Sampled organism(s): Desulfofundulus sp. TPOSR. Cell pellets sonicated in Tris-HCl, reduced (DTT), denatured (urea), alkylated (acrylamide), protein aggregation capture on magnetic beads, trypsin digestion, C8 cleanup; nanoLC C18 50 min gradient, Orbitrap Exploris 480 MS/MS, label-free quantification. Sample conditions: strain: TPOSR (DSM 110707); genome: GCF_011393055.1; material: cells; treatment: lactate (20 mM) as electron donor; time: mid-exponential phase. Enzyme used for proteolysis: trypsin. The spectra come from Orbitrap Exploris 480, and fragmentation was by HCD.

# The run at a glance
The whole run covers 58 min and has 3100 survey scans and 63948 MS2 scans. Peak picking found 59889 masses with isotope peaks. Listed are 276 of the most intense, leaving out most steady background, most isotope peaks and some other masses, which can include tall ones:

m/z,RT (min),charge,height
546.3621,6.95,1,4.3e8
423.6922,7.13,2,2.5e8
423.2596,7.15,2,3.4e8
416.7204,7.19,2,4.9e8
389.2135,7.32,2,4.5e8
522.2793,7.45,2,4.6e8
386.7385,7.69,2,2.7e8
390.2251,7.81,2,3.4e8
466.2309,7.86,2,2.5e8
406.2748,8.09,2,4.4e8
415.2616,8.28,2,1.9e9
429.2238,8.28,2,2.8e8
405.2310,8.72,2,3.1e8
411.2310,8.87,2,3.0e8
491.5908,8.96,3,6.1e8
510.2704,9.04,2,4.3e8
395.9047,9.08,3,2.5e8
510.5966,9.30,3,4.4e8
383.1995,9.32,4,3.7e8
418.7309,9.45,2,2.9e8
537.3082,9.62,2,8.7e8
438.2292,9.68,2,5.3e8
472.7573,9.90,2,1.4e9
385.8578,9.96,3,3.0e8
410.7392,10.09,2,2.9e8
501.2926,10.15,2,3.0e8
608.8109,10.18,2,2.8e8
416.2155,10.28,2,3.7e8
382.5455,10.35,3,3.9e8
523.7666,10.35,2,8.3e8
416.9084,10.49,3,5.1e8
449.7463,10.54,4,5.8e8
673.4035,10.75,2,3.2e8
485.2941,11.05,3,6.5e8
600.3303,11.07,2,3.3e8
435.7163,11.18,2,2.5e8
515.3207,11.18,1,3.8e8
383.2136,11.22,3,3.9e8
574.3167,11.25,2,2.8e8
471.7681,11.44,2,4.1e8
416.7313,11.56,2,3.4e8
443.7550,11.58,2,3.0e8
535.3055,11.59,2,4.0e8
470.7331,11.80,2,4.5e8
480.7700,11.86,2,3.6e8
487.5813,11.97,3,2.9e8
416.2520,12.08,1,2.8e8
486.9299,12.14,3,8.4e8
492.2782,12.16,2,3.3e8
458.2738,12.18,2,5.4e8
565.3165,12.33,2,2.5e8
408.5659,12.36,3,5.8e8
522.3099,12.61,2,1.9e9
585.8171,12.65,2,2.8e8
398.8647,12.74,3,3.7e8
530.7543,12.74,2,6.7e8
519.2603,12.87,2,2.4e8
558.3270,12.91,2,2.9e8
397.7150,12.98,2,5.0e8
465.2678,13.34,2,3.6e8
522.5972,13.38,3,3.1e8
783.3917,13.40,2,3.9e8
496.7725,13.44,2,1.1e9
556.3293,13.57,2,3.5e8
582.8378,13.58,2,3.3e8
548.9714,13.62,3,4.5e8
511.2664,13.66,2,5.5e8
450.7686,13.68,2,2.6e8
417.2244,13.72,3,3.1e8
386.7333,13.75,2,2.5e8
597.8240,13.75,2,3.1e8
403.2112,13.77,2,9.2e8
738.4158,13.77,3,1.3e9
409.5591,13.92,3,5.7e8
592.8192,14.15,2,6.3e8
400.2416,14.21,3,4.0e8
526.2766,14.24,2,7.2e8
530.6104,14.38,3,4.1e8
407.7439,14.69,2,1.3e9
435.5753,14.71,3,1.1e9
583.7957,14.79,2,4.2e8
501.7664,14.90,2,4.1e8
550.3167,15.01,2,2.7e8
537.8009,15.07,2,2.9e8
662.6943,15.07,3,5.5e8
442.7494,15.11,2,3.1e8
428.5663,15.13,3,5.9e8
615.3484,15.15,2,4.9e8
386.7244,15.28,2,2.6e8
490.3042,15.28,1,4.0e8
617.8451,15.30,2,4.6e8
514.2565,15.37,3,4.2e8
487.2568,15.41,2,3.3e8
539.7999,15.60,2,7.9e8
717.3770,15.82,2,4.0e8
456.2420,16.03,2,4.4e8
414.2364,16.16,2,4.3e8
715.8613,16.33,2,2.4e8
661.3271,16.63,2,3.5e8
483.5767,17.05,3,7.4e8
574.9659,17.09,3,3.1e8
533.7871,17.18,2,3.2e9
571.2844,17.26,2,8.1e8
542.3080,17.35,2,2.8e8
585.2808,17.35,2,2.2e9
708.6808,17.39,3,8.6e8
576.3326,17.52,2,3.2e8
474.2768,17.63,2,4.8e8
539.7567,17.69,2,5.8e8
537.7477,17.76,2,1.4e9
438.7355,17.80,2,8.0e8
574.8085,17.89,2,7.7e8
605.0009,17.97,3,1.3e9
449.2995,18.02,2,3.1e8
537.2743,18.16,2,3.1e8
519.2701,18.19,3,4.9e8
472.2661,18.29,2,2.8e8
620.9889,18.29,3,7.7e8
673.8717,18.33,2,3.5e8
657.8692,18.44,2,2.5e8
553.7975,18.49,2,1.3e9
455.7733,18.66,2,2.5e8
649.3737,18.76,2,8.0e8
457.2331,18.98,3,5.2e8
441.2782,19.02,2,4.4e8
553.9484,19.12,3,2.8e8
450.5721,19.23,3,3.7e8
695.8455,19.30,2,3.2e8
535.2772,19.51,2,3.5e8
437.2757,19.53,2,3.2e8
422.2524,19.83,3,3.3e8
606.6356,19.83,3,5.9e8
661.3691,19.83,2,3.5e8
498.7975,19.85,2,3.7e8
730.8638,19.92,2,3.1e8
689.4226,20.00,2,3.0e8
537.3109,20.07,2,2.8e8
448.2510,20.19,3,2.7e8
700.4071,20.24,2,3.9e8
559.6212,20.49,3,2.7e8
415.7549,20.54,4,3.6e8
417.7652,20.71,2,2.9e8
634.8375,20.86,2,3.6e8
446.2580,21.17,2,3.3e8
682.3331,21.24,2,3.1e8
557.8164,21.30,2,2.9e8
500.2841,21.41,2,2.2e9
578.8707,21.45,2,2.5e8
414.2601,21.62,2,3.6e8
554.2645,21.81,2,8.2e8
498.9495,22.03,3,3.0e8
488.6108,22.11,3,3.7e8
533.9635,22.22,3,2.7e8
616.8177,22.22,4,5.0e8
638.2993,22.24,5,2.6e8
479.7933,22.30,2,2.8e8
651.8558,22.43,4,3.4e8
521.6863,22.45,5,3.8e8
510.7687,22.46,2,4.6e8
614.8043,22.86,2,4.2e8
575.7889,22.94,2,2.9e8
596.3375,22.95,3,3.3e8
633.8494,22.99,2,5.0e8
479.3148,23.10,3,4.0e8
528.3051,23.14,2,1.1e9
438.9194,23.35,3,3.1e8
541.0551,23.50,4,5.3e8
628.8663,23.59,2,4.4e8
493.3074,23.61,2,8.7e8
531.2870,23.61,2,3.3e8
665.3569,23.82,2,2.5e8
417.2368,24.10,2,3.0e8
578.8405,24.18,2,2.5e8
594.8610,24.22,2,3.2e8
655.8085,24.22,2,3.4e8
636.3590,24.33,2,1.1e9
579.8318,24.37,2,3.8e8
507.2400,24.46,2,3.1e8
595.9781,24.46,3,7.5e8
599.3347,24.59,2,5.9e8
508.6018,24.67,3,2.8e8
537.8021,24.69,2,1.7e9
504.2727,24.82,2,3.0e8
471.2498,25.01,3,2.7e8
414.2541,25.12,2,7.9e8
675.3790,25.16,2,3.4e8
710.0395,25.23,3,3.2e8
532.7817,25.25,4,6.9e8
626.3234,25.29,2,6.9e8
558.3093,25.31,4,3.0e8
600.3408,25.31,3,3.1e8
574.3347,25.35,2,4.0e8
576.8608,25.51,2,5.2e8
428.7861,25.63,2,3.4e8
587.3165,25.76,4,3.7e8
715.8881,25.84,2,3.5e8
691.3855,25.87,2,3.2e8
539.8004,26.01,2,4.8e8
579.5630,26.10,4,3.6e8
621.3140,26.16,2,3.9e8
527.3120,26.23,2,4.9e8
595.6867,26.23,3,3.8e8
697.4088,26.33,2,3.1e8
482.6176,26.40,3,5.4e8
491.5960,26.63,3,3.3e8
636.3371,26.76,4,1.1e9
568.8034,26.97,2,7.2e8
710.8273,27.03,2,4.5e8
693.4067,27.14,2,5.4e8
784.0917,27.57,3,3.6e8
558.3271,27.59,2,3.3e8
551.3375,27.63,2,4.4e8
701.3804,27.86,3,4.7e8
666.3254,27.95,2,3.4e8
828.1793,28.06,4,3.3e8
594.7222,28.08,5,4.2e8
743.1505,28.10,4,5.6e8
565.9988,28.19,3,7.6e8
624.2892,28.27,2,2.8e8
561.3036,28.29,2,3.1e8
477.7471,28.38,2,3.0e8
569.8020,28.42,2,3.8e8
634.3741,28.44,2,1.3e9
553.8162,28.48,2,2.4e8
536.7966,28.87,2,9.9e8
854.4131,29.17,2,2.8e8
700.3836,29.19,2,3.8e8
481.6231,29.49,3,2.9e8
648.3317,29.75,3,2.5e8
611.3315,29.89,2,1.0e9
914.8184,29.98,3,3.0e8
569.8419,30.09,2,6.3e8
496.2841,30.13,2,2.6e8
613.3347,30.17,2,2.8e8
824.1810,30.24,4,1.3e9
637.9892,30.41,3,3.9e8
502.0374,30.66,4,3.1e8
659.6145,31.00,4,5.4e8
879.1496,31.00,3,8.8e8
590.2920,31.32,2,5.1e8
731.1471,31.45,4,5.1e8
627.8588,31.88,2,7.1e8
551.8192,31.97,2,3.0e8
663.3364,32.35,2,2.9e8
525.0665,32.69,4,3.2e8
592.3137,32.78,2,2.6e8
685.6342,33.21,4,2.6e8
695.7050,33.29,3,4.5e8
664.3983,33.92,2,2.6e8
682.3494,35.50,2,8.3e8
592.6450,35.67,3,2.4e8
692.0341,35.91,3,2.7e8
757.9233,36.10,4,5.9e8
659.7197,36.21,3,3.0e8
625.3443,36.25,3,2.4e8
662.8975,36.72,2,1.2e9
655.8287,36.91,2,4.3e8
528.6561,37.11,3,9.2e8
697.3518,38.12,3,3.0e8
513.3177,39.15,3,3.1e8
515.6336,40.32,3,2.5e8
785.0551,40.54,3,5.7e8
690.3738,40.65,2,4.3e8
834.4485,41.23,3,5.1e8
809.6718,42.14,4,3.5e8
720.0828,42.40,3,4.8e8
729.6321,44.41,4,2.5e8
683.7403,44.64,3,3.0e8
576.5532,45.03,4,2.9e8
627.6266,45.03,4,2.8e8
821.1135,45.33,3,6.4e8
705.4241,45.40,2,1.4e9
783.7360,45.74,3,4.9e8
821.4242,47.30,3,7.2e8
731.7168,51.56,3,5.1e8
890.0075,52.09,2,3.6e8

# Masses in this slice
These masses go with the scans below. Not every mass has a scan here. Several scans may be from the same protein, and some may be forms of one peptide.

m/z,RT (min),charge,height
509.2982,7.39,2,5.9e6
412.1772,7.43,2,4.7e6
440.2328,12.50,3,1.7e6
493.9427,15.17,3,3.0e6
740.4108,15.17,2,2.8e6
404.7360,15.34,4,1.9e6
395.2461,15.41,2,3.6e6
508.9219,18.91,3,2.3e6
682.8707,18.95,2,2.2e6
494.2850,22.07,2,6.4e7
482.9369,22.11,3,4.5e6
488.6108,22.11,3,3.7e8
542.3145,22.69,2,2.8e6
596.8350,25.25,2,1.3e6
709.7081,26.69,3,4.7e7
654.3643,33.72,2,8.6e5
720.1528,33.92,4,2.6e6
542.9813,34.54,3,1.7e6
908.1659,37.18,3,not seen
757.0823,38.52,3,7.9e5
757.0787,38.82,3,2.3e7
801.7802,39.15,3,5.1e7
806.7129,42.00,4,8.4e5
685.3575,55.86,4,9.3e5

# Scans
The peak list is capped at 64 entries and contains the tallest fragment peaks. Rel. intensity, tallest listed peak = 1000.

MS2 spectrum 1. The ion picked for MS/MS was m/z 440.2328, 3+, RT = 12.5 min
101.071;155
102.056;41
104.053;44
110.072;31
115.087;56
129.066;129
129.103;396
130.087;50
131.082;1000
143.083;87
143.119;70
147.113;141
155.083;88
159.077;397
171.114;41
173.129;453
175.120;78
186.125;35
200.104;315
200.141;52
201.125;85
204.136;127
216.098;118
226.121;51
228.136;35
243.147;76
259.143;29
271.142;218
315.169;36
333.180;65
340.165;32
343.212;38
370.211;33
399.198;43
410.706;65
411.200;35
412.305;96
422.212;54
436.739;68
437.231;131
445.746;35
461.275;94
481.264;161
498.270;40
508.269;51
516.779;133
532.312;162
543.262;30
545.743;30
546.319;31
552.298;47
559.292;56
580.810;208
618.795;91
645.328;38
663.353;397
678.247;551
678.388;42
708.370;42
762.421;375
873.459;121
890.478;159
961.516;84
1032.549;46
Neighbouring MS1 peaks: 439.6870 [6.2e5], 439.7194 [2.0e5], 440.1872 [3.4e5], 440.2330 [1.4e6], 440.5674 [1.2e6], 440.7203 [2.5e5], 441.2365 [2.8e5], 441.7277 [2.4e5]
Ion assignments: 147.113 y1 +K; 204.136 y2 +G; 333.180 y3 +E; 461.275 y4 +K; 532.312 y5 +A; 663.353 y6 +M; 762.421 y7 +V; 890.478 y8 +Q; 445.746 y8++; 961.516 y9 +A; 481.264 y9++; 1032.549 y10 +A; 516.779 y10++; 552.298 y11++ +A; 580.810 y12++ +G; 159.077 b2 +SA; 216.098 b3 +G; 129.103 y1-H2O; 130.087 y1-NH3; 186.125 y2-H2O; 315.169 y3-H2O; 873.459 y8-NH3; 436.739 y8-H2O++; 437.231 y8-NH3++; 508.269 y10-NH3++; 340.165 b5-H2O; 411.200 b6-H2O; 131.082 a2; 115.087 AA-CO internal; 129.066 AG internal; 143.083 AA internal; 200.104 AQ internal; 200.141 AK internal; 228.136 QV internal; 271.142 AAQ internal; 370.211 AAQV internal; 101.071 immonium Q; 102.056 immonium E; 104.053 immonium M
Interpretation: SAGAAAQVMAKEGK, firm

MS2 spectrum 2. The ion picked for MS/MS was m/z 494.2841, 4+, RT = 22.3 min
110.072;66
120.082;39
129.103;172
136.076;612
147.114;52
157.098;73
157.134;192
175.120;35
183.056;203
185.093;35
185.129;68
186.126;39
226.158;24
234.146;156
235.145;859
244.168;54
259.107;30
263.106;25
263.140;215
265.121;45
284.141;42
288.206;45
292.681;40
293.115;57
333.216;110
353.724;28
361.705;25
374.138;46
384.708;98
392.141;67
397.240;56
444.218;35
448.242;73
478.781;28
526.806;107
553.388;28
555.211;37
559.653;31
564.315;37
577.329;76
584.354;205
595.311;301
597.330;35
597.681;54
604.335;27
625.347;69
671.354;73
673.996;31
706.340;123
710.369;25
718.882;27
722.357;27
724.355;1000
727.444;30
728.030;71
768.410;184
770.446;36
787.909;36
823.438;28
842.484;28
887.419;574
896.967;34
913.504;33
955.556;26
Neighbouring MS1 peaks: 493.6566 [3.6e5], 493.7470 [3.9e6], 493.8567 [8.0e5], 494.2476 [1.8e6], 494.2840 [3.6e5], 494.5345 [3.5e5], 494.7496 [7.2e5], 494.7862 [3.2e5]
Ion assignments: 175.120 y1 +R; 584.354 y6; 292.681 y6++; 955.556 y9 +WGK; 526.806 y10++ +P; 577.329 y11++ +T; 559.653 y16+++; 185.093 b2 +SP; 625.347 b6; 361.705 b7++ +P; 157.098 a2
Interpretation: SPIGRNPVTPWGKPALGAR, good
Further peaks fit a co-eluting peptide: VYEFDVSK (2+), giving 147.114 y1; 234.146 y2; 263.140 b2; 333.216 y3; 448.242 y4; 595.311 y5; 724.355 y6; 887.419 y7

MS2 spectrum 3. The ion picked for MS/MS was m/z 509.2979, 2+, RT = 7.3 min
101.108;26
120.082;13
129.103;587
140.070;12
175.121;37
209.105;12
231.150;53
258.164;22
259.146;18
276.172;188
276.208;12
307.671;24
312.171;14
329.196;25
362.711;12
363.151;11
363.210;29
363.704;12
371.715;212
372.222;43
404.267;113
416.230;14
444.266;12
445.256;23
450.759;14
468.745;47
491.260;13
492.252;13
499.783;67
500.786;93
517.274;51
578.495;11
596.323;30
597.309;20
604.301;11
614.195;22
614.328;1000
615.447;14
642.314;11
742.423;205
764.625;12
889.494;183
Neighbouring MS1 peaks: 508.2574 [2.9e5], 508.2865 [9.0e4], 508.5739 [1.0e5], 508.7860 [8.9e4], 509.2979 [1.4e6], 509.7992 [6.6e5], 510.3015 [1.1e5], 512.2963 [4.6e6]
Ion assignments: 175.121 y1 +R; 329.196 y3 +PG; 416.230 y4 +S; 517.274 y5 +T; 614.328 y6 +P; 307.671 y6++; 742.423 y7 +K; 371.715 y7++; 889.494 y8 +F; 445.256 y8++; 276.172 b2 +KF; 404.267 b3 +K; 312.171 y3-NH3; 596.323 y6-H2O; 597.309 y6-NH3; 362.711 y7-H2O++; 258.164 b2-H2O; 259.146 b2-NH3; 101.108 a1; 500.786 p-NH3++; 120.082 immonium F
Interpretation: KFKPTSPGR, firm

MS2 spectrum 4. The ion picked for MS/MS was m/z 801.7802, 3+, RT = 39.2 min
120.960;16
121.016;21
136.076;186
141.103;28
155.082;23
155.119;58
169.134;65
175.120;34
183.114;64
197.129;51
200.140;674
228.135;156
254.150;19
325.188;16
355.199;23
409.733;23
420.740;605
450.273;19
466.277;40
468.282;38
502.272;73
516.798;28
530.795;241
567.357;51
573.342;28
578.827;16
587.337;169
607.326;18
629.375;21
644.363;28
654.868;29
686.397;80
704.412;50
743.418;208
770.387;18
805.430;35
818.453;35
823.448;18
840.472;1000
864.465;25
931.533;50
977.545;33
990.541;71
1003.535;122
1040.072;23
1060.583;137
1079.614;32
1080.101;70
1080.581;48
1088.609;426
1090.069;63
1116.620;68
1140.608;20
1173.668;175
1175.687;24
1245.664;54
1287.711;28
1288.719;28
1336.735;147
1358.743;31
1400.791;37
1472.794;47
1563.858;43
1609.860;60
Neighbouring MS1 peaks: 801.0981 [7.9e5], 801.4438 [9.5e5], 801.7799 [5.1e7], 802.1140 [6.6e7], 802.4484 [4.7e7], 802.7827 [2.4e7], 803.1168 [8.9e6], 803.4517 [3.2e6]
Ion assignments: 175.120 y1 +R; 629.375 y6; 686.397 y7 +G; 743.418 y8 +G; 840.472 y9 +P; 420.740 y9++; 1003.535 y10 +Y; 502.272 y10++; 1116.620 y11 +L; 1245.664 y12 +E; 1358.743 y13 +L; 1472.794 y14 +N; 1609.860 y15 +H; 805.430 y15++; 990.541 y19++; 1040.072 y20++ +V; 1088.609 y21++ +P; 228.135 b2 +NI; 325.188 b3 +P; 931.533 b9; 466.277 b9++; 1287.711 b12 +NLE; 644.363 b12++; 1400.791 b13 +L; 1563.858 b14 +Y; 823.448 y9-NH3; 200.140 a2; 155.082 PG internal; 169.134 PV-CO internal; 197.129 PV internal; 254.150 PVG internal; 355.199 PVGT internal; 468.282 PVGTL internal; 136.076 immonium Y; 1288.719 b12 13C
Interpretation: NIPVGTLVHNLELYPGGGGQLVR, firm

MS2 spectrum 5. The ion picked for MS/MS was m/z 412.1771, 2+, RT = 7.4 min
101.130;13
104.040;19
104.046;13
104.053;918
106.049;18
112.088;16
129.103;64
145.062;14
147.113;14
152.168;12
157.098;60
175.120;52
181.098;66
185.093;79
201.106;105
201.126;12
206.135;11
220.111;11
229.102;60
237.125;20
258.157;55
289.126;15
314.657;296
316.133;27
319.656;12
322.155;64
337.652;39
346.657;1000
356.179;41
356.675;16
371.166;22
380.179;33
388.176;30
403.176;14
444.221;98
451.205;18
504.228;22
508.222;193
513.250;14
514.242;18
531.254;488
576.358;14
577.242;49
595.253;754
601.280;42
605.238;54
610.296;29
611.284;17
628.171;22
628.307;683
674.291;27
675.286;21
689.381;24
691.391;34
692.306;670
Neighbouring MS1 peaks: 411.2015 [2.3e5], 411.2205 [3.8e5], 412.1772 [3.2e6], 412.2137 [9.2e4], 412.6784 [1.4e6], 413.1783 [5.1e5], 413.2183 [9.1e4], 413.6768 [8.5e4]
Ion assignments: 175.120 y1 +R; 322.155 y2 +M[+15.9949]; 451.205 y3 +E; 508.222 y4 +G; 595.253 y5 +S; 692.306 y6 +P; 346.657 y6++; 229.102 b2 +MP; 316.133 b3 +S; 258.157 y2-CH4SO; 444.221 y4-CH4SO; 531.254 y5-CH4SO; 577.242 y5-H2O; 289.126 y5-H2O++; 628.307 y6-CH4SO; 674.291 y6-H2O; 675.286 y6-NH3; 314.657 y6-CH4SO++; 337.652 y6-H2O++; 201.106 a2; 380.179 p-CH4SO++; 403.176 p-H2O++; 145.062 SG internal; 157.098 PS-CO internal; 185.093 PS internal; 104.053 immonium M; 112.088 immonium R-NH3
Interpretation: MPSGEM[+15.9949]R, firm

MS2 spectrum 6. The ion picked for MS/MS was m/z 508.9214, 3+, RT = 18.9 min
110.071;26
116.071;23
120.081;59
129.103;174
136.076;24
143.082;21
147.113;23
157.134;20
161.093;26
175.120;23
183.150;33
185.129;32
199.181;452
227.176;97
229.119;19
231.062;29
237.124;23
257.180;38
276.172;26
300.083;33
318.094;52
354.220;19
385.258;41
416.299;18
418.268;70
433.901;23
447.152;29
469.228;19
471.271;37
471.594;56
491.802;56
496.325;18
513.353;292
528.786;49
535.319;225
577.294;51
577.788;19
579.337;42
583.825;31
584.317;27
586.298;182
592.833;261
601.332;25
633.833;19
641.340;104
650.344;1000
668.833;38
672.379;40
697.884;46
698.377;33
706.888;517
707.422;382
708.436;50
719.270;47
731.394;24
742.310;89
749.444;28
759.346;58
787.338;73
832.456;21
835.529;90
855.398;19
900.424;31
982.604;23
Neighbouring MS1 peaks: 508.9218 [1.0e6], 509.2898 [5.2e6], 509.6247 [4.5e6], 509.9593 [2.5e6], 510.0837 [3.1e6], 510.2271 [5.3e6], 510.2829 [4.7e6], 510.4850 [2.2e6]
Ion assignments: 147.113 y1 +K; 731.394 y6; 832.456 y7 +T; 668.833 y11++; 129.103 y1-H2O; 528.786 y9-H2O++; 586.298 y10-H2O++; 161.093 a2; 120.081 immonium F
Interpretation: STFDEITKTEPEK, tentative

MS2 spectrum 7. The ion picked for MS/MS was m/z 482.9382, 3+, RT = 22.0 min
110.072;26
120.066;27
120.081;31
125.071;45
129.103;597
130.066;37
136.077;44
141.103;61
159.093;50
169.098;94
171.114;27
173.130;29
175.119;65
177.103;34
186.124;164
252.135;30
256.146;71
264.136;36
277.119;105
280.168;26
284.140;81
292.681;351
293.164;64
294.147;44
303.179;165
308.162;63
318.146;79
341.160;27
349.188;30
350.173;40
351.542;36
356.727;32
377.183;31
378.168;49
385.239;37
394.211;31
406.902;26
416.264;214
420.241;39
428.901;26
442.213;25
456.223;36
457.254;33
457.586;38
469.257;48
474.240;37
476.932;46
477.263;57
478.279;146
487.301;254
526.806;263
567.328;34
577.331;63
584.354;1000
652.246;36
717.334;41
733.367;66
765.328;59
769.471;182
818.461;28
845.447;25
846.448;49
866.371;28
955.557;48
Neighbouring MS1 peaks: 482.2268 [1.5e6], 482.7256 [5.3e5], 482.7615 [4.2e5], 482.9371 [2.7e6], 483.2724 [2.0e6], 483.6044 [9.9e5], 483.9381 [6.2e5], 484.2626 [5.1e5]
Against scan 2, this peptide measures about 527.31 Da lighter. Recurring here: that scan's y1, y6, y6++, y9, y10++ and y11++.
Ion assignments: 175.119 y1 +R; 303.179 y3 +GA; 416.264 y4 +L; 487.301 y5 +A; 584.354 y6 +P; 292.681 y6++; 356.727 y7++ +K; 769.471 y8 +G; 385.239 y8++; 955.557 y9 +W; 478.279 y9++; 526.806 y10++ +P; 577.331 y11++ +T; 294.147 b3 +N[-17.0265]PV; 567.328 y6-NH3; 277.119 b3-NH3; 377.183 b4-H2O; 378.168 b4-NH3; 474.240 b5-H2O; 717.334 b7-H2O; 476.932 p-H2O+++; 477.263 p-NH3+++; 141.103 PA-CO internal; 169.098 PA internal; 171.114 LG internal; 186.124 GK internal; 256.146 PW-CO internal; 284.140 PW internal; 341.160 PWG internal; 442.213 TPWG internal; 469.257 PWGK internal; 159.093 immonium W
Interpretation: N[-17.0265]PVTPWGKPALGAR, fair

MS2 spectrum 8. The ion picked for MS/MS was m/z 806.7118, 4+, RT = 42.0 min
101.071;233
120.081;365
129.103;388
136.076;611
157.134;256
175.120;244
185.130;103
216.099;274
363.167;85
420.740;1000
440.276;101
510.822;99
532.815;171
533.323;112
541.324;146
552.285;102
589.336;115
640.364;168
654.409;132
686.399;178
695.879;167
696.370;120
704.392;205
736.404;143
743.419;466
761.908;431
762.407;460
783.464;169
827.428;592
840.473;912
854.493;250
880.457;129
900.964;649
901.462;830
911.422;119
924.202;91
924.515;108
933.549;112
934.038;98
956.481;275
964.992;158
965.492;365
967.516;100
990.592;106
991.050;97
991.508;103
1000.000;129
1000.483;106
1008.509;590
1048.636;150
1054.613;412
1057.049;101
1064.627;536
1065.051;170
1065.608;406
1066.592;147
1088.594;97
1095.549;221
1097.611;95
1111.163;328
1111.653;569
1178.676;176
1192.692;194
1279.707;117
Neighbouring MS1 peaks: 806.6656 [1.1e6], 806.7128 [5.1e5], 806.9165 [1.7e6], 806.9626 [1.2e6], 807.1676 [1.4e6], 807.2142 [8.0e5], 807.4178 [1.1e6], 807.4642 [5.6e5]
Compared with scan 4, this peptide measures about 820.50 Da heavier. Recurring here: scan 4's y1, y7, y8, y9, y9++ and y21++. Moved by the same mass, divided by the ion's charge: that scan's b2 to 1048.636 (b10 here), b12++ to 1054.613 (b20++ here).
Ion assignments: 175.120 y1 +R; 686.399 y7; 743.419 y8 +G; 840.473 y9 +P; 420.740 y9++; 1088.594 y21++; 1048.636 b10; 933.549 b18++; 1054.613 b20++ +LE; 1111.163 b21++ +L; 1192.692 b22++ +Y; 129.103 a2; 101.071 immonium Q; 136.076 immonium Y
Interpretation: VGNALPLRNIPVGTLVHNLELYPGGGGQLVR, good

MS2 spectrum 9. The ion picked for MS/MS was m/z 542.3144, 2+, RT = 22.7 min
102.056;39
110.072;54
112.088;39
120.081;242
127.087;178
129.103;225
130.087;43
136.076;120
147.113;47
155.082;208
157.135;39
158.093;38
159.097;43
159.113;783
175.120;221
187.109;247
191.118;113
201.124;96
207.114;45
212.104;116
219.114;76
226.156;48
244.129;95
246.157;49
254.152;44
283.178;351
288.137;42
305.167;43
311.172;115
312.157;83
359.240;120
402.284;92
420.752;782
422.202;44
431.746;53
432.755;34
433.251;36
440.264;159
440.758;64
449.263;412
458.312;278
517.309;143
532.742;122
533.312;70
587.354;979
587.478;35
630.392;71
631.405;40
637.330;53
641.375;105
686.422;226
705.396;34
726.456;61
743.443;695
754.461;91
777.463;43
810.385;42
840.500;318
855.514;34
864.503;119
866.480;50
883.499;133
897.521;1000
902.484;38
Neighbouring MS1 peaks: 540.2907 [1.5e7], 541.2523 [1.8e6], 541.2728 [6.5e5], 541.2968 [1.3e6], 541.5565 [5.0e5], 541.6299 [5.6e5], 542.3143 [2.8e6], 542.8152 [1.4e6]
Ion assignments: 175.120 y1 +R; 246.157 y2 +A; 359.240 y3 +L; 458.312 y4 +V; 587.354 y5 +E; 686.422 y6 +V; 743.443 y7 +G; 840.500 y8 +P; 420.752 y8++; 897.521 y9 +G; 449.263 y9++; 187.109 b2 +SV; 244.129 b3 +G; 158.093 y1-NH3; 159.113 a2; 533.312 p-H2O++; 127.087 GP-CO internal; 155.082 GP internal; 212.104 GPG internal; 254.152 VGP internal; 311.172 VGPG internal; 102.056 immonium E; 112.088 immonium R-NH3
Interpretation: SVGPGVEVLAR, firm

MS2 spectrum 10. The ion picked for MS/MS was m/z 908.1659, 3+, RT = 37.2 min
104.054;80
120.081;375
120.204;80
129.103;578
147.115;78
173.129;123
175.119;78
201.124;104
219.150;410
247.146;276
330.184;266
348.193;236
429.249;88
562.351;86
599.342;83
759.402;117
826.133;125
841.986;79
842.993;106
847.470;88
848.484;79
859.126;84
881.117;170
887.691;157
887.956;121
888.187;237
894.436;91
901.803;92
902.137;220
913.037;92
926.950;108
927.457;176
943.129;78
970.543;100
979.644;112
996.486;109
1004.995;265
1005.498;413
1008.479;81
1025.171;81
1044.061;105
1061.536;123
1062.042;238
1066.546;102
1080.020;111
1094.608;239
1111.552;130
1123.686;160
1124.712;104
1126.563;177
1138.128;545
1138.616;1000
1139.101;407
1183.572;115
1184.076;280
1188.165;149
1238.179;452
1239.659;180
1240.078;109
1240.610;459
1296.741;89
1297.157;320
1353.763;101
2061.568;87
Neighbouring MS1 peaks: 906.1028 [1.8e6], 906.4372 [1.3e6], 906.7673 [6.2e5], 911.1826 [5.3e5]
Ion assignments: 147.115 y1 +K; 562.351 y10++; 913.037 y16++; 970.543 y17++ +D; 1094.608 y19++ +TF; 1138.128 y20++ +S; 1238.179 y22++ +TV; 247.146 b2 +FV; 348.193 b3 +T; 1240.610 b11; 129.103 y1-H2O; 330.184 b3-H2O; 429.249 b4-H2O; 1008.479 b9-H2O; 219.150 a2; 120.081 immonium F
Interpretation: FVTVSTFDEITKTEPEKSLLVPLK selected as M+1, good

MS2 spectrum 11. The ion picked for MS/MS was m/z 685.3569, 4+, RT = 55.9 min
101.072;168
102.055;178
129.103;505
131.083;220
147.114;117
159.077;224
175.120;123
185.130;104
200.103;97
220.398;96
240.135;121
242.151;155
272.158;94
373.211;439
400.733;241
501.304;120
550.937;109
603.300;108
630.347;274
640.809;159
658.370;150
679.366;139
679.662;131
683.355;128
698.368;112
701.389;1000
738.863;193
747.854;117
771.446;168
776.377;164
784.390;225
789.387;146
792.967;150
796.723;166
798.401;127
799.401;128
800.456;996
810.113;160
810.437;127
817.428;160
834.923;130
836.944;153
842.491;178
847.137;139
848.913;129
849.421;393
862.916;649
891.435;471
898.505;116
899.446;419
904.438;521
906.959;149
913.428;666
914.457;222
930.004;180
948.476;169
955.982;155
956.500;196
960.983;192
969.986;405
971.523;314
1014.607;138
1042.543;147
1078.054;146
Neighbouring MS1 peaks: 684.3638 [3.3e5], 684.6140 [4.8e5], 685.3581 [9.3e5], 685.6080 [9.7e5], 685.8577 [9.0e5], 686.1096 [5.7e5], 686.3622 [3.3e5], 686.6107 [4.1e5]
Ion assignments: none made
Interpretation: no reliable match

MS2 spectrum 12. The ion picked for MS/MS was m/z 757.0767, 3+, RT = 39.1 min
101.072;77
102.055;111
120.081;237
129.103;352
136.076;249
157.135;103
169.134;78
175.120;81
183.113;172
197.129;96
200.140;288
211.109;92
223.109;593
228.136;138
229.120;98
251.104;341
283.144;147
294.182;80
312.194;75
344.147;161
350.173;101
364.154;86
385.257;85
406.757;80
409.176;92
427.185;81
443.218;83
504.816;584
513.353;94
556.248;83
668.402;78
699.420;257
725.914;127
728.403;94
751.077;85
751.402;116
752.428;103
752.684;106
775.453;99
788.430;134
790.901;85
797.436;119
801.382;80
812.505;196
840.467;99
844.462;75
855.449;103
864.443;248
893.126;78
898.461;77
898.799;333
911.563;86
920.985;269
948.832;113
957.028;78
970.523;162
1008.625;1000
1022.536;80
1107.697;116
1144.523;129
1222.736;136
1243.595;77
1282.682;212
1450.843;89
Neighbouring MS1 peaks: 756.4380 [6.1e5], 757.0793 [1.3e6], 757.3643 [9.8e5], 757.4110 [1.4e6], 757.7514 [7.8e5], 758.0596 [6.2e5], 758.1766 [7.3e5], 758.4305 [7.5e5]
Ion assignments: 175.120 y1 +R; 385.257 y3 +PL; 911.563 y8; 1008.625 y9 +P; 504.816 y9++; 1107.697 y10 +V; 1222.736 y11 +D; 668.402 y12++ +L; 1450.843 y13 +D; 725.914 y13++; 775.453 y14++ +V; 957.028 y17++ +SFE; 228.136 b2 +QV; 211.109 b2-NH3; 427.185 b4-NH3; 801.382 b7-H2O; 1144.523 b10-H2O; 1243.595 b11-H2O; 101.072 a1; 200.140 a2; 751.077 p-H2O+++; 751.402 p-NH3+++; 344.147 EVD internal; 364.154 ESF internal; 443.218 VDLD internal; 102.055 immonium E; 120.081 immonium F
Interpretation: QVESFEVDLDVPALGE[+14.0157]K[+14.0157]PLR, good

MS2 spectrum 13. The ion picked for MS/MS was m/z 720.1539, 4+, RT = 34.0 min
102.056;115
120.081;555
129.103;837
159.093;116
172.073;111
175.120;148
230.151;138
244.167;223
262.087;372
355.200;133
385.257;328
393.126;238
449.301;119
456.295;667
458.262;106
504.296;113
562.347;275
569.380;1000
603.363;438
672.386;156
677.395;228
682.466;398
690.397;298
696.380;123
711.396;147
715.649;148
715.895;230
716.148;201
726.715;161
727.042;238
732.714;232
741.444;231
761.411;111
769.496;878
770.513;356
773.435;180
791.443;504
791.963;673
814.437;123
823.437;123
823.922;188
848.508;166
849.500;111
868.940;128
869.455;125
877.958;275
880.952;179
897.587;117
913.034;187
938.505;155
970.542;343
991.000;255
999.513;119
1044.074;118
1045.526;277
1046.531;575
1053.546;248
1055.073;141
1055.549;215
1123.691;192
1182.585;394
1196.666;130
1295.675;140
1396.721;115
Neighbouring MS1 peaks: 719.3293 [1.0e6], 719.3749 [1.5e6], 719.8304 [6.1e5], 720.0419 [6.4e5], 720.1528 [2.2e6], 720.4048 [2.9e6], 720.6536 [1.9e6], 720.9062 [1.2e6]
Ion assignments: 385.257 y7++; 449.301 y8++ +K; 1123.691 y10 +PE; 562.347 y10++; 677.395 y12++ +TE; 741.444 y13++ +K; 791.963 y14++ +T; 848.508 y15++ +I; 913.034 y16++ +E; 970.542 y17++ +D; 1044.074 y18++ +F; 696.380 y18+++; 504.296 b4; 603.363 b5 +V; 690.397 b6 +S; 791.443 b7 +T; 938.505 b8 +F; 1053.546 b9 +D; 1182.585 b10 +E; 1295.675 b11 +I; 1396.721 b12 +T; 877.958 b15++ +KTE; 991.000 b17++ +PE; 732.714 b19+++ +KS; 129.103 y1-H2O; 672.386 b6-H2O; 773.435 b7-H2O; 868.940 b15-H2O++; 869.455 b15-NH3++; 1046.531 b18-NH3++; 715.649 p-H2O++++; 715.895 p-NH3++++; 230.151 TK internal; 458.262 EKSL internal; 102.056 immonium E; 120.081 immonium F; 716.148 p-NH3++++ 13C
Interpretation: RFVTVSTFDEITKTEPEKSLLVPLK, good

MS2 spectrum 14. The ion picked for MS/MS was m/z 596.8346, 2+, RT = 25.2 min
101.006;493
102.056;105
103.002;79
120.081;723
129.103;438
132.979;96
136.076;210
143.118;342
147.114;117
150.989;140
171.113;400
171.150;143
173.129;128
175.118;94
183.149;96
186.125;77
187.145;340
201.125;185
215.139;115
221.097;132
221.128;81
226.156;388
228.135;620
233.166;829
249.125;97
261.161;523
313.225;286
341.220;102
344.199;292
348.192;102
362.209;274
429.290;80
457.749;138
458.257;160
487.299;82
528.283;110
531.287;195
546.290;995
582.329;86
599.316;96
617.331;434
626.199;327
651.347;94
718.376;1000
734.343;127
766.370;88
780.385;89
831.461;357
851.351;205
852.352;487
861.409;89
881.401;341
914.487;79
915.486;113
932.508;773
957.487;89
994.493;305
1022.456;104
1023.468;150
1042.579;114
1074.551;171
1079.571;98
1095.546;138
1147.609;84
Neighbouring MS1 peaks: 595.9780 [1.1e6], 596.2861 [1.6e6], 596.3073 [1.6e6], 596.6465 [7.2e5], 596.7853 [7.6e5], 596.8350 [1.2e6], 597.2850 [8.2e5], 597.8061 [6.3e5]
Ion assignments: 147.114 y1 +K; 348.192 y4 +GSG; 546.290 y6 +PT; 617.331 y7 +A; 718.376 y8 +T; 831.461 y9 +I; 932.508 y10 +T; 1079.571 y11 +F; 261.161 b2 +IF; 362.209 b3 +T; 129.103 y1-H2O; 186.125 y2-H2O; 528.283 y6-H2O; 599.316 y7-H2O; 915.486 y10-NH3; 457.749 y10-H2O++; 531.287 y11-H2O++; 344.199 b3-H2O; 233.166 a2; 187.145 TI-CO internal; 215.139 TI internal; 221.128 FT-CO internal; 249.125 FT internal; 120.081 immonium F
Interpretation: IFTITAPTGSGK, firm

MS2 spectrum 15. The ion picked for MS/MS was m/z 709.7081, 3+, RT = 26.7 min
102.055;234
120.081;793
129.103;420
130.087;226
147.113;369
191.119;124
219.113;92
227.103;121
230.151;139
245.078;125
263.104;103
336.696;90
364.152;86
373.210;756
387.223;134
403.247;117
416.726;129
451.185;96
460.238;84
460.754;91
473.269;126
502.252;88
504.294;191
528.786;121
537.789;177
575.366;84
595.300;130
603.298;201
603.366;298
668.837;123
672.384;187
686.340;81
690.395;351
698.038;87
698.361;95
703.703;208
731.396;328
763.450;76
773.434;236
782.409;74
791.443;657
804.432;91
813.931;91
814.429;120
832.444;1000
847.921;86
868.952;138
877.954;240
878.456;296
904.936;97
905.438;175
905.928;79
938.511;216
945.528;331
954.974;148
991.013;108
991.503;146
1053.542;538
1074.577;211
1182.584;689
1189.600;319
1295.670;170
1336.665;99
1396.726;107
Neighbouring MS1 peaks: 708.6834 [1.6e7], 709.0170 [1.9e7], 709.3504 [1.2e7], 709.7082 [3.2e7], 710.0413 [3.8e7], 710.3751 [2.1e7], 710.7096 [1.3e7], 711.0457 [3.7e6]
Relative to scan 13, the neutral mass is about 750.48 Da lighter. The peaks in common include scan 13's b6, b7, b8, b9, b10, b11, b12 and b15++. Shifted by that mass, divided by the ion's charge: scan 13's y10 to 373.210 (y3 here), y14++ to 416.726 (y7++ here), y15++ to 473.269 (y8++ here), y16++ to 537.789 (y9++ here), y17++ to 595.300 (y10++ here).
Ion assignments: 147.113 y1 +K; 373.210 y3 +PE; 502.252 y4 +E; 603.298 y5 +T; 731.396 y6 +K; 832.444 y7 +T; 416.726 y7++; 945.528 y8 +I; 473.269 y8++; 1074.577 y9 +E; 537.789 y9++; 1189.600 y10 +D; 595.300 y10++; 1336.665 y11 +F; 668.837 y11++; 403.247 b3 +RFV; 504.294 b4 +T; 603.366 b5 +V; 690.395 b6 +S; 791.443 b7 +T; 938.511 b8 +F; 1053.542 b9 +D; 1182.584 b10 +E; 1295.670 b11 +I; 1396.726 b12 +T; 877.954 b15++ +KTE; 129.103 y1-H2O; 130.087 y1-NH3; 814.429 y7-H2O; 528.786 y9-H2O++; 672.384 b6-H2O; 336.696 b6-H2O++; 773.434 b7-H2O; 387.223 b7-H2O++; 460.754 b8-H2O++; 804.432 b14-H2O++; 868.952 b15-H2O++; 575.366 a5; 763.450 a7; 703.703 p-H2O+++; 227.103 EP internal; 230.151 TK internal; 245.078 DE internal; 263.104 FD internal; 364.152 TFD internal; 451.185 STFD internal; 460.238 TKTE internal; 102.055 immonium E; 120.081 immonium F; 878.456 b15++ 13C
Interpretation: RFVTVSTFDEITKTEPEK, firm

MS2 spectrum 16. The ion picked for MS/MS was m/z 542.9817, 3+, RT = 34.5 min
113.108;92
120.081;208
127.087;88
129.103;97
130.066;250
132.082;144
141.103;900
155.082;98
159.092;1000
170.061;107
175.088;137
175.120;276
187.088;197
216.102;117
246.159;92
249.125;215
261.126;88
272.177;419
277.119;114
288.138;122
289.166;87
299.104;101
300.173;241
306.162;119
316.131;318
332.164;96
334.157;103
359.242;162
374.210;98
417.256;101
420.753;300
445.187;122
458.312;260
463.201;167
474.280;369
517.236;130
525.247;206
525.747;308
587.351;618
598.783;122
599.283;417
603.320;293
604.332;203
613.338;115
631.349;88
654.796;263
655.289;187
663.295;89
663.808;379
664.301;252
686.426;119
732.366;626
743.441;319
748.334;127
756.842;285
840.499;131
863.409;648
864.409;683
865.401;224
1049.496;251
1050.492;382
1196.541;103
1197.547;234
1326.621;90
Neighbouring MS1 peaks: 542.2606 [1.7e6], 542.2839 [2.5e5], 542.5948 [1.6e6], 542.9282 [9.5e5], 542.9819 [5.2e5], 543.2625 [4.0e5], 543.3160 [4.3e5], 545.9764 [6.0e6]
Against scan 9, the neutral mass is about 543.31 Da heavier. Recurring here: that scan's y2, y3, y4, y5, y6, y7, y8 and y8++.
Ion assignments: 175.120 y1 +R; 246.159 y2 +A; 359.242 y3 +L; 458.312 y4 +V; 587.351 y5 +E; 686.426 y6 +V; 743.441 y7 +G; 840.499 y8 +P; 420.753 y8++; 332.164 b3 +APY; 631.349 b6 +IVS; 613.338 b6-H2O; 141.103 a2; 374.210 PYI internal
Interpretation: APYIVSVGPGVEVLAR, firm
Further peaks fit a co-eluting peptide: IWEFWMEEGKNR (3+), giving 289.166 y2; 300.173 b2; 474.280 y4; 603.320 y5; 732.366 y6; 863.409 y7; 1049.496 y8

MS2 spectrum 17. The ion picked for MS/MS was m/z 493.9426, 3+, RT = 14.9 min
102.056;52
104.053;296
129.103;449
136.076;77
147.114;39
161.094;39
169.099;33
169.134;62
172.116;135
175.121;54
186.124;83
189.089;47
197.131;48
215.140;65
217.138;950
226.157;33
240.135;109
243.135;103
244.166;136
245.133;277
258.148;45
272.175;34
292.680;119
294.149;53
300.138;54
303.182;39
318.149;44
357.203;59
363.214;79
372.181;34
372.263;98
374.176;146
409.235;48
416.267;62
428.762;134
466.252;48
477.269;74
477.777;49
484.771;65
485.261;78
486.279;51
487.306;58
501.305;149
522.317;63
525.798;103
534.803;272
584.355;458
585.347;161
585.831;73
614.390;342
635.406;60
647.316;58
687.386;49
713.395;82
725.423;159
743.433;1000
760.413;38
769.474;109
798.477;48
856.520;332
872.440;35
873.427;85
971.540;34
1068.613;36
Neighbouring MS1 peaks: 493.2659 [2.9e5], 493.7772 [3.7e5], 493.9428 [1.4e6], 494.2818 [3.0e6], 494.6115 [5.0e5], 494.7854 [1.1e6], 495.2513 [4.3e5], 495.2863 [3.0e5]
Against scan 2, this peptide measures about 494.30 Da lighter. Shared peaks include that scan's y1, y6 and y6++.
Ion assignments: 175.121 y1 +R; 303.182 y3 +GA; 416.267 y4 +L; 487.306 y5 +A; 584.355 y6 +P; 292.680 y6++; 769.474 y8 +GK; 971.540 y9 +W[+15.9949]; 486.279 y9++; 1068.613 y10 +P; 534.803 y10++; 294.149 b3-NH3
Interpretation: NPVTPW[+15.9949]GKPALGAR, good

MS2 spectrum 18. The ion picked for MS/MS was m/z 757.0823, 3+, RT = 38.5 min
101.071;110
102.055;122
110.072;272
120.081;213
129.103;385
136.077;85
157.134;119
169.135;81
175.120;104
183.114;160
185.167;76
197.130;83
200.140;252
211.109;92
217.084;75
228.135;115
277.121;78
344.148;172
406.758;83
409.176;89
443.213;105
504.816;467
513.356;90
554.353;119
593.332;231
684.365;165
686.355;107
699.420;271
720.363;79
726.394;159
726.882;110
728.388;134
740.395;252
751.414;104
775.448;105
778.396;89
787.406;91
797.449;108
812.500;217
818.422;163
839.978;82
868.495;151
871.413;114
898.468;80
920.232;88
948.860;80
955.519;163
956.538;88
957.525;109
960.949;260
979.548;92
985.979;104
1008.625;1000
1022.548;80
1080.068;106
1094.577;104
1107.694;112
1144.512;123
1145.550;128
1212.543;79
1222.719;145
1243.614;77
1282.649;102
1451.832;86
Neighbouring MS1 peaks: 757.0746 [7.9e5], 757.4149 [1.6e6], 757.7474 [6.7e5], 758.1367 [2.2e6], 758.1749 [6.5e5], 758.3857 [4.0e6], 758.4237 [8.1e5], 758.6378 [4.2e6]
Ion assignments: 175.120 y1 +R; 1008.625 y9; 504.816 y9++; 1107.694 y10 +V; 554.353 y10++; 1222.719 y11 +D; 775.448 y14++ +VDL; 839.978 y15++ +E; 228.135 b2 +QV; 211.109 b2-NH3; 1144.512 b10-H2O; 101.071 a1; 200.140 a2; 344.148 EVD internal; 443.213 VDLD internal; 102.055 immonium E; 120.081 immonium F
Interpretation: QVESFEVDLDVPALGE[+14.0157]K[+14.0157]PLR, speculative

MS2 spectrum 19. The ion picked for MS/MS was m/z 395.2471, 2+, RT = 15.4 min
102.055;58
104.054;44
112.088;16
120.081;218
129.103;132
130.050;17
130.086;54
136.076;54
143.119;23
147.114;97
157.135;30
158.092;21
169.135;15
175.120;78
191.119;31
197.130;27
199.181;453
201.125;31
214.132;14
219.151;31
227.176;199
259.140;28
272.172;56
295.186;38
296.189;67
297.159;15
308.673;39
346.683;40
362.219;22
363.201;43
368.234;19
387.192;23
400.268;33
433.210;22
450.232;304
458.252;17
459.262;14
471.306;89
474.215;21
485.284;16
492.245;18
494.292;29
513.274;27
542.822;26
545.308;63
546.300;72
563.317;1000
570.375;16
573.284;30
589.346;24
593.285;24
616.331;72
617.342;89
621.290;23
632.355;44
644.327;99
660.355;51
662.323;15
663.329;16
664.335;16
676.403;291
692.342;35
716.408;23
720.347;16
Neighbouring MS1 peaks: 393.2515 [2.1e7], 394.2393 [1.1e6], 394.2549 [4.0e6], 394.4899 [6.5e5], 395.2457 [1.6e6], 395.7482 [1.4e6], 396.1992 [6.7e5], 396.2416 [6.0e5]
Ion assignments: none made
Interpretation: no reliable match

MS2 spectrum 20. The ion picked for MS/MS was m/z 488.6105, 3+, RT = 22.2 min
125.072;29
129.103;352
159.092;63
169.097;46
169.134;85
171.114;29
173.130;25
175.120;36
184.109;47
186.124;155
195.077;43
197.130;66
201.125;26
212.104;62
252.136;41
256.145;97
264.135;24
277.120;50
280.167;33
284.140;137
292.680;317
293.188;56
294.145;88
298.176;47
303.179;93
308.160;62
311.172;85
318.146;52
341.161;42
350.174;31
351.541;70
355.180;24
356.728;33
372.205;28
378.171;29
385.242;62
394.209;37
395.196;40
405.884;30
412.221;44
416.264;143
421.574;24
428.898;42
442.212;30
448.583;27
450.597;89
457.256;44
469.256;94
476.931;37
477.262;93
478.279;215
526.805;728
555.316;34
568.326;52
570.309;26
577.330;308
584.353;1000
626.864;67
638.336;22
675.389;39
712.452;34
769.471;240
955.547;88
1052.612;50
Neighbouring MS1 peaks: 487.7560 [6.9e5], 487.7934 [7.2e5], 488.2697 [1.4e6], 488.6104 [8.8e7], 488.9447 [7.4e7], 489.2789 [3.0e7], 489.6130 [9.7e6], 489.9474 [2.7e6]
Against scan 17, the neutral mass is about 16.00 Da lighter. Recurring here: that scan's y1, y3, y4, y6, y6++ and y8. Moved by the same mass, divided by the ion's charge: scan 17's y9 to 955.547, y9++ to 478.279, y10 to 1052.612, y10++ to 526.805.
Ion assignments: 175.120 y1 +R; 303.179 y3 +GA; 416.264 y4 +L; 584.353 y6 +PA; 292.680 y6++; 712.452 y7 +K; 356.728 y7++; 769.471 y8 +G; 385.242 y8++; 955.547 y9 +W; 478.279 y9++; 1052.612 y10 +P; 526.805 y10++; 577.330 y11++ +T; 626.864 y12++ +V; 675.389 y13++ +P; 450.597 y13+++; 212.104 b2 +NP; 311.172 b3 +V; 412.221 b4 +T; 568.326 y11-H2O++; 195.077 b2-NH3; 294.145 b3-NH3; 394.209 b4-H2O; 395.196 b4-NH3; 184.109 a2; 169.097 PA internal; 169.134 PV-CO internal; 171.114 LG internal; 173.130 VT-CO internal; 186.124 GK internal; 197.130 PV internal; 201.125 VT internal; 256.145 PW-CO internal; 280.167 PVT-H2O internal; 284.140 PW internal; 298.176 PVT internal; 341.161 PWG internal; 372.205 WGK internal; 442.212 TPWG internal; 469.256 PWGK internal; 638.336 PVTPWG internal; 159.092 immonium W
Interpretation: NPVTPWGKPALGAR, firm

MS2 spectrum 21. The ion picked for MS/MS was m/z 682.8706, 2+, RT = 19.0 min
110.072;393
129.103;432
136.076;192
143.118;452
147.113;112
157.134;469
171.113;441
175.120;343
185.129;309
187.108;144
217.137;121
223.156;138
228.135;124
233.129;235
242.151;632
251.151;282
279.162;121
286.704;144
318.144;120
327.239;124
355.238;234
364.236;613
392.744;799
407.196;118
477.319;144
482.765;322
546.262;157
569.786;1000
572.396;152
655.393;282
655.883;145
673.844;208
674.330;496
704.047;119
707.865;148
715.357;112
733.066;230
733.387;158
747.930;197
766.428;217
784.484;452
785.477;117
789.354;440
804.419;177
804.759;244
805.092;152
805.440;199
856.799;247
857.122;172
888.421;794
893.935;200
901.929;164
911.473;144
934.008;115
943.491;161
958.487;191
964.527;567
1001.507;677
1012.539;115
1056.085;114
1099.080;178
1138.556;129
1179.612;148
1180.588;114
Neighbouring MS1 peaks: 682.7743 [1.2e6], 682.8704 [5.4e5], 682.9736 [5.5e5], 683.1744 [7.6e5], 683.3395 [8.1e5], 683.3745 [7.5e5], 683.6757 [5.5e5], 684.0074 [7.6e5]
Ion assignments: none made
Interpretation: not identified

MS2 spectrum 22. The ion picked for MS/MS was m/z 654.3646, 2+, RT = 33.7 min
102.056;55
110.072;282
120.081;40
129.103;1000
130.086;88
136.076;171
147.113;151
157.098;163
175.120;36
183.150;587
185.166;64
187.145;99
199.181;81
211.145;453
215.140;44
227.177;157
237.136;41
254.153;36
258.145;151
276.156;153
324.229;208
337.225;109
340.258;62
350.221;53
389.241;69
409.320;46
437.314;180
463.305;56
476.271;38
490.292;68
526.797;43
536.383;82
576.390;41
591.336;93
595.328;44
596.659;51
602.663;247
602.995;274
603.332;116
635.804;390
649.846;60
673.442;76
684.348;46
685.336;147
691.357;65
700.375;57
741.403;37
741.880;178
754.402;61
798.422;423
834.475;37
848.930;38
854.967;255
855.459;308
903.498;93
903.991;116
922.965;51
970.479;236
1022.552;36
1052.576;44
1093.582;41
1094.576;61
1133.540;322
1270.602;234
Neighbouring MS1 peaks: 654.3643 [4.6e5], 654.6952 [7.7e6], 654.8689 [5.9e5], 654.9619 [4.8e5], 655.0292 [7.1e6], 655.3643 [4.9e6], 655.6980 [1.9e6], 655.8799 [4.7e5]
Ion assignments: 175.120 y1 +R; 834.475 y7; 1022.552 y9 +GM; 1093.582 y10 +A; 215.140 b2 +TL; 595.328 y11-NH3++; 187.145 a2; 136.076 immonium Y
Interpretation: TLAGMQAALYLR, good
Further peaks fit a co-eluting peptide: GVPLILVHYDTYTTIEK (3+), giving 147.113 y1; 157.098 b2; 254.153 b3; 276.156 y2; 389.241 y3; 490.292 y4; 591.336 y5; 754.402 y6; 970.479 y8; 1133.540 y9; 1270.602 y10

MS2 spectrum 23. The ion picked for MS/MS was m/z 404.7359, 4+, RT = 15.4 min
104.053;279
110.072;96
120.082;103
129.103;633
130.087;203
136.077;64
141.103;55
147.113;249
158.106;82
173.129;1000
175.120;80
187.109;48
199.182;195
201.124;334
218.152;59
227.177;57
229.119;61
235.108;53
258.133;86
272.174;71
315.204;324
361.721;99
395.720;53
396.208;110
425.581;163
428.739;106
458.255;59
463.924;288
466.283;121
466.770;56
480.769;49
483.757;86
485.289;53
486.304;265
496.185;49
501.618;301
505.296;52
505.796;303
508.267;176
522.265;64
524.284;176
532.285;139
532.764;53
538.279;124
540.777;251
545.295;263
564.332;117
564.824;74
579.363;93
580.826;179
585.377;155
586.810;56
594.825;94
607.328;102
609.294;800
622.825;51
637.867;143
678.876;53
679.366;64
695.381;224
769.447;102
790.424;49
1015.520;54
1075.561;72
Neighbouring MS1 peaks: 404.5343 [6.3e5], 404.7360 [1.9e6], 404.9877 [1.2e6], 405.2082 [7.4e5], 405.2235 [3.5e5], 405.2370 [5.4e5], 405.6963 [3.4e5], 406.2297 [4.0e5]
Ion assignments: 147.113 y1 +K; 218.152 y2 +A; 315.204 y3 +P; 158.106 y3++; 564.332 y10++; 637.867 y11++ +F; 425.581 y11+++; 695.381 y12++ +D; 463.924 y12+++; 501.618 y13+++ +I; 227.177 b2 +II; 594.825 b10++; 129.103 y1-H2O; 130.087 y1-NH3; 201.124 y2-NH3; 199.182 a2; 120.082 immonium F
Interpretation: IIDFKRDKDGIPAK, firm

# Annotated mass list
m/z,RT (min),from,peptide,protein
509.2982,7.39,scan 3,KFKPTSPGR,rplB
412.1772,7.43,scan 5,MPSGEM[+15.9949]R,rplB
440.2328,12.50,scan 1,SAGAAAQVMAKEGK,rplB
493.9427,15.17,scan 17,NPVTPW[+15.9949]GKPALGAR,rplB
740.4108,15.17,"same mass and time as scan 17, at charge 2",NPVTPW[+15.9949]GKPALGAR,rplB
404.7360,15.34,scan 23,IIDFKRDKDGIPAK,rplB
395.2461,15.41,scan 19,no label,-
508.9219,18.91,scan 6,STFDEITKTEPEK (only a guess),"rplB, if the peptide is right"
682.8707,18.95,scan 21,no label,-
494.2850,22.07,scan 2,SPIGRNPVTPWGKPALGAR,rplB
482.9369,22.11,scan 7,N[-17.0265]PVTPWGKPALGAR (uncertain),"rplB, if the peptide is right"
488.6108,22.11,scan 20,NPVTPWGKPALGAR,rplB
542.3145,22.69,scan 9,SVGPGVEVLAR,pdxT
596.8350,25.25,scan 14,IFTITAPTGSGK,"CRISPR-associated helicase, Cas3 family (A0A1M6FEN1)"
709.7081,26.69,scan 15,RFVTVSTFDEITKTEPEK,rplB
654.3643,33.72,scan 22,TLAGMQAALYLR,"CRISPR-associated helicase, Cas3 family (A0A1M6FEN1)"
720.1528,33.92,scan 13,RFVTVSTFDEITKTEPEKSLLVPLK,rplB
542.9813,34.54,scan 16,APYIVSVGPGVEVLAR,pdxT
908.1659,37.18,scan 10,FVTVSTFDEITKTEPEKSLLVPLK selected as M+1,rplB
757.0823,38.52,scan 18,QVESFEVDLDVPALGE[+14.0157]K[+14.0157]PLR (only a guess),"pdxT, if the peptide is right"
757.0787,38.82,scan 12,QVESFEVDLDVPALGE[+14.0157]K[+14.0157]PLR,pdxT
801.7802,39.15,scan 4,NIPVGTLVHNLELYPGGGGQLVR,rplB
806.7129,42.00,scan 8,VGNALPLRNIPVGTLVHNLELYPGGGGQLVR,rplB
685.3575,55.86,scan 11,no label,-

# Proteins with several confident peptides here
- Scans 1, 2, 3, 4, 5, 8, 10, 13, 15, 17, 20 and 23: 11 peptides of Large ribosomal subunit protein uL2 (rplB, A0A1M6G831, Desulfofundulus thermosubterraneus). These scans cover residues 5-38, 64-77, 126-170, 176-182 and 239-257 of its 274 residues. Scans 6 and 7 may belong here too.
- Scans 9, 12 and 16: 3 peptides of Pyridoxal 5'-phosphate synthase subunit PdxT (pdxT, A0A1M6LFU8, Desulfofundulus thermosubterraneus). These scans cover residues 111-130 and 136-151 of its 187 residues. Scan 18 may belong here too.
- Scans 14 and 22: 2 peptides of CRISPR-associated helicase, Cas3 family (SAMN02745219_01438, A0A1M6FEN1, Desulfofundulus thermosubterraneus). These scans cover residues 297-320 of its 829 residues.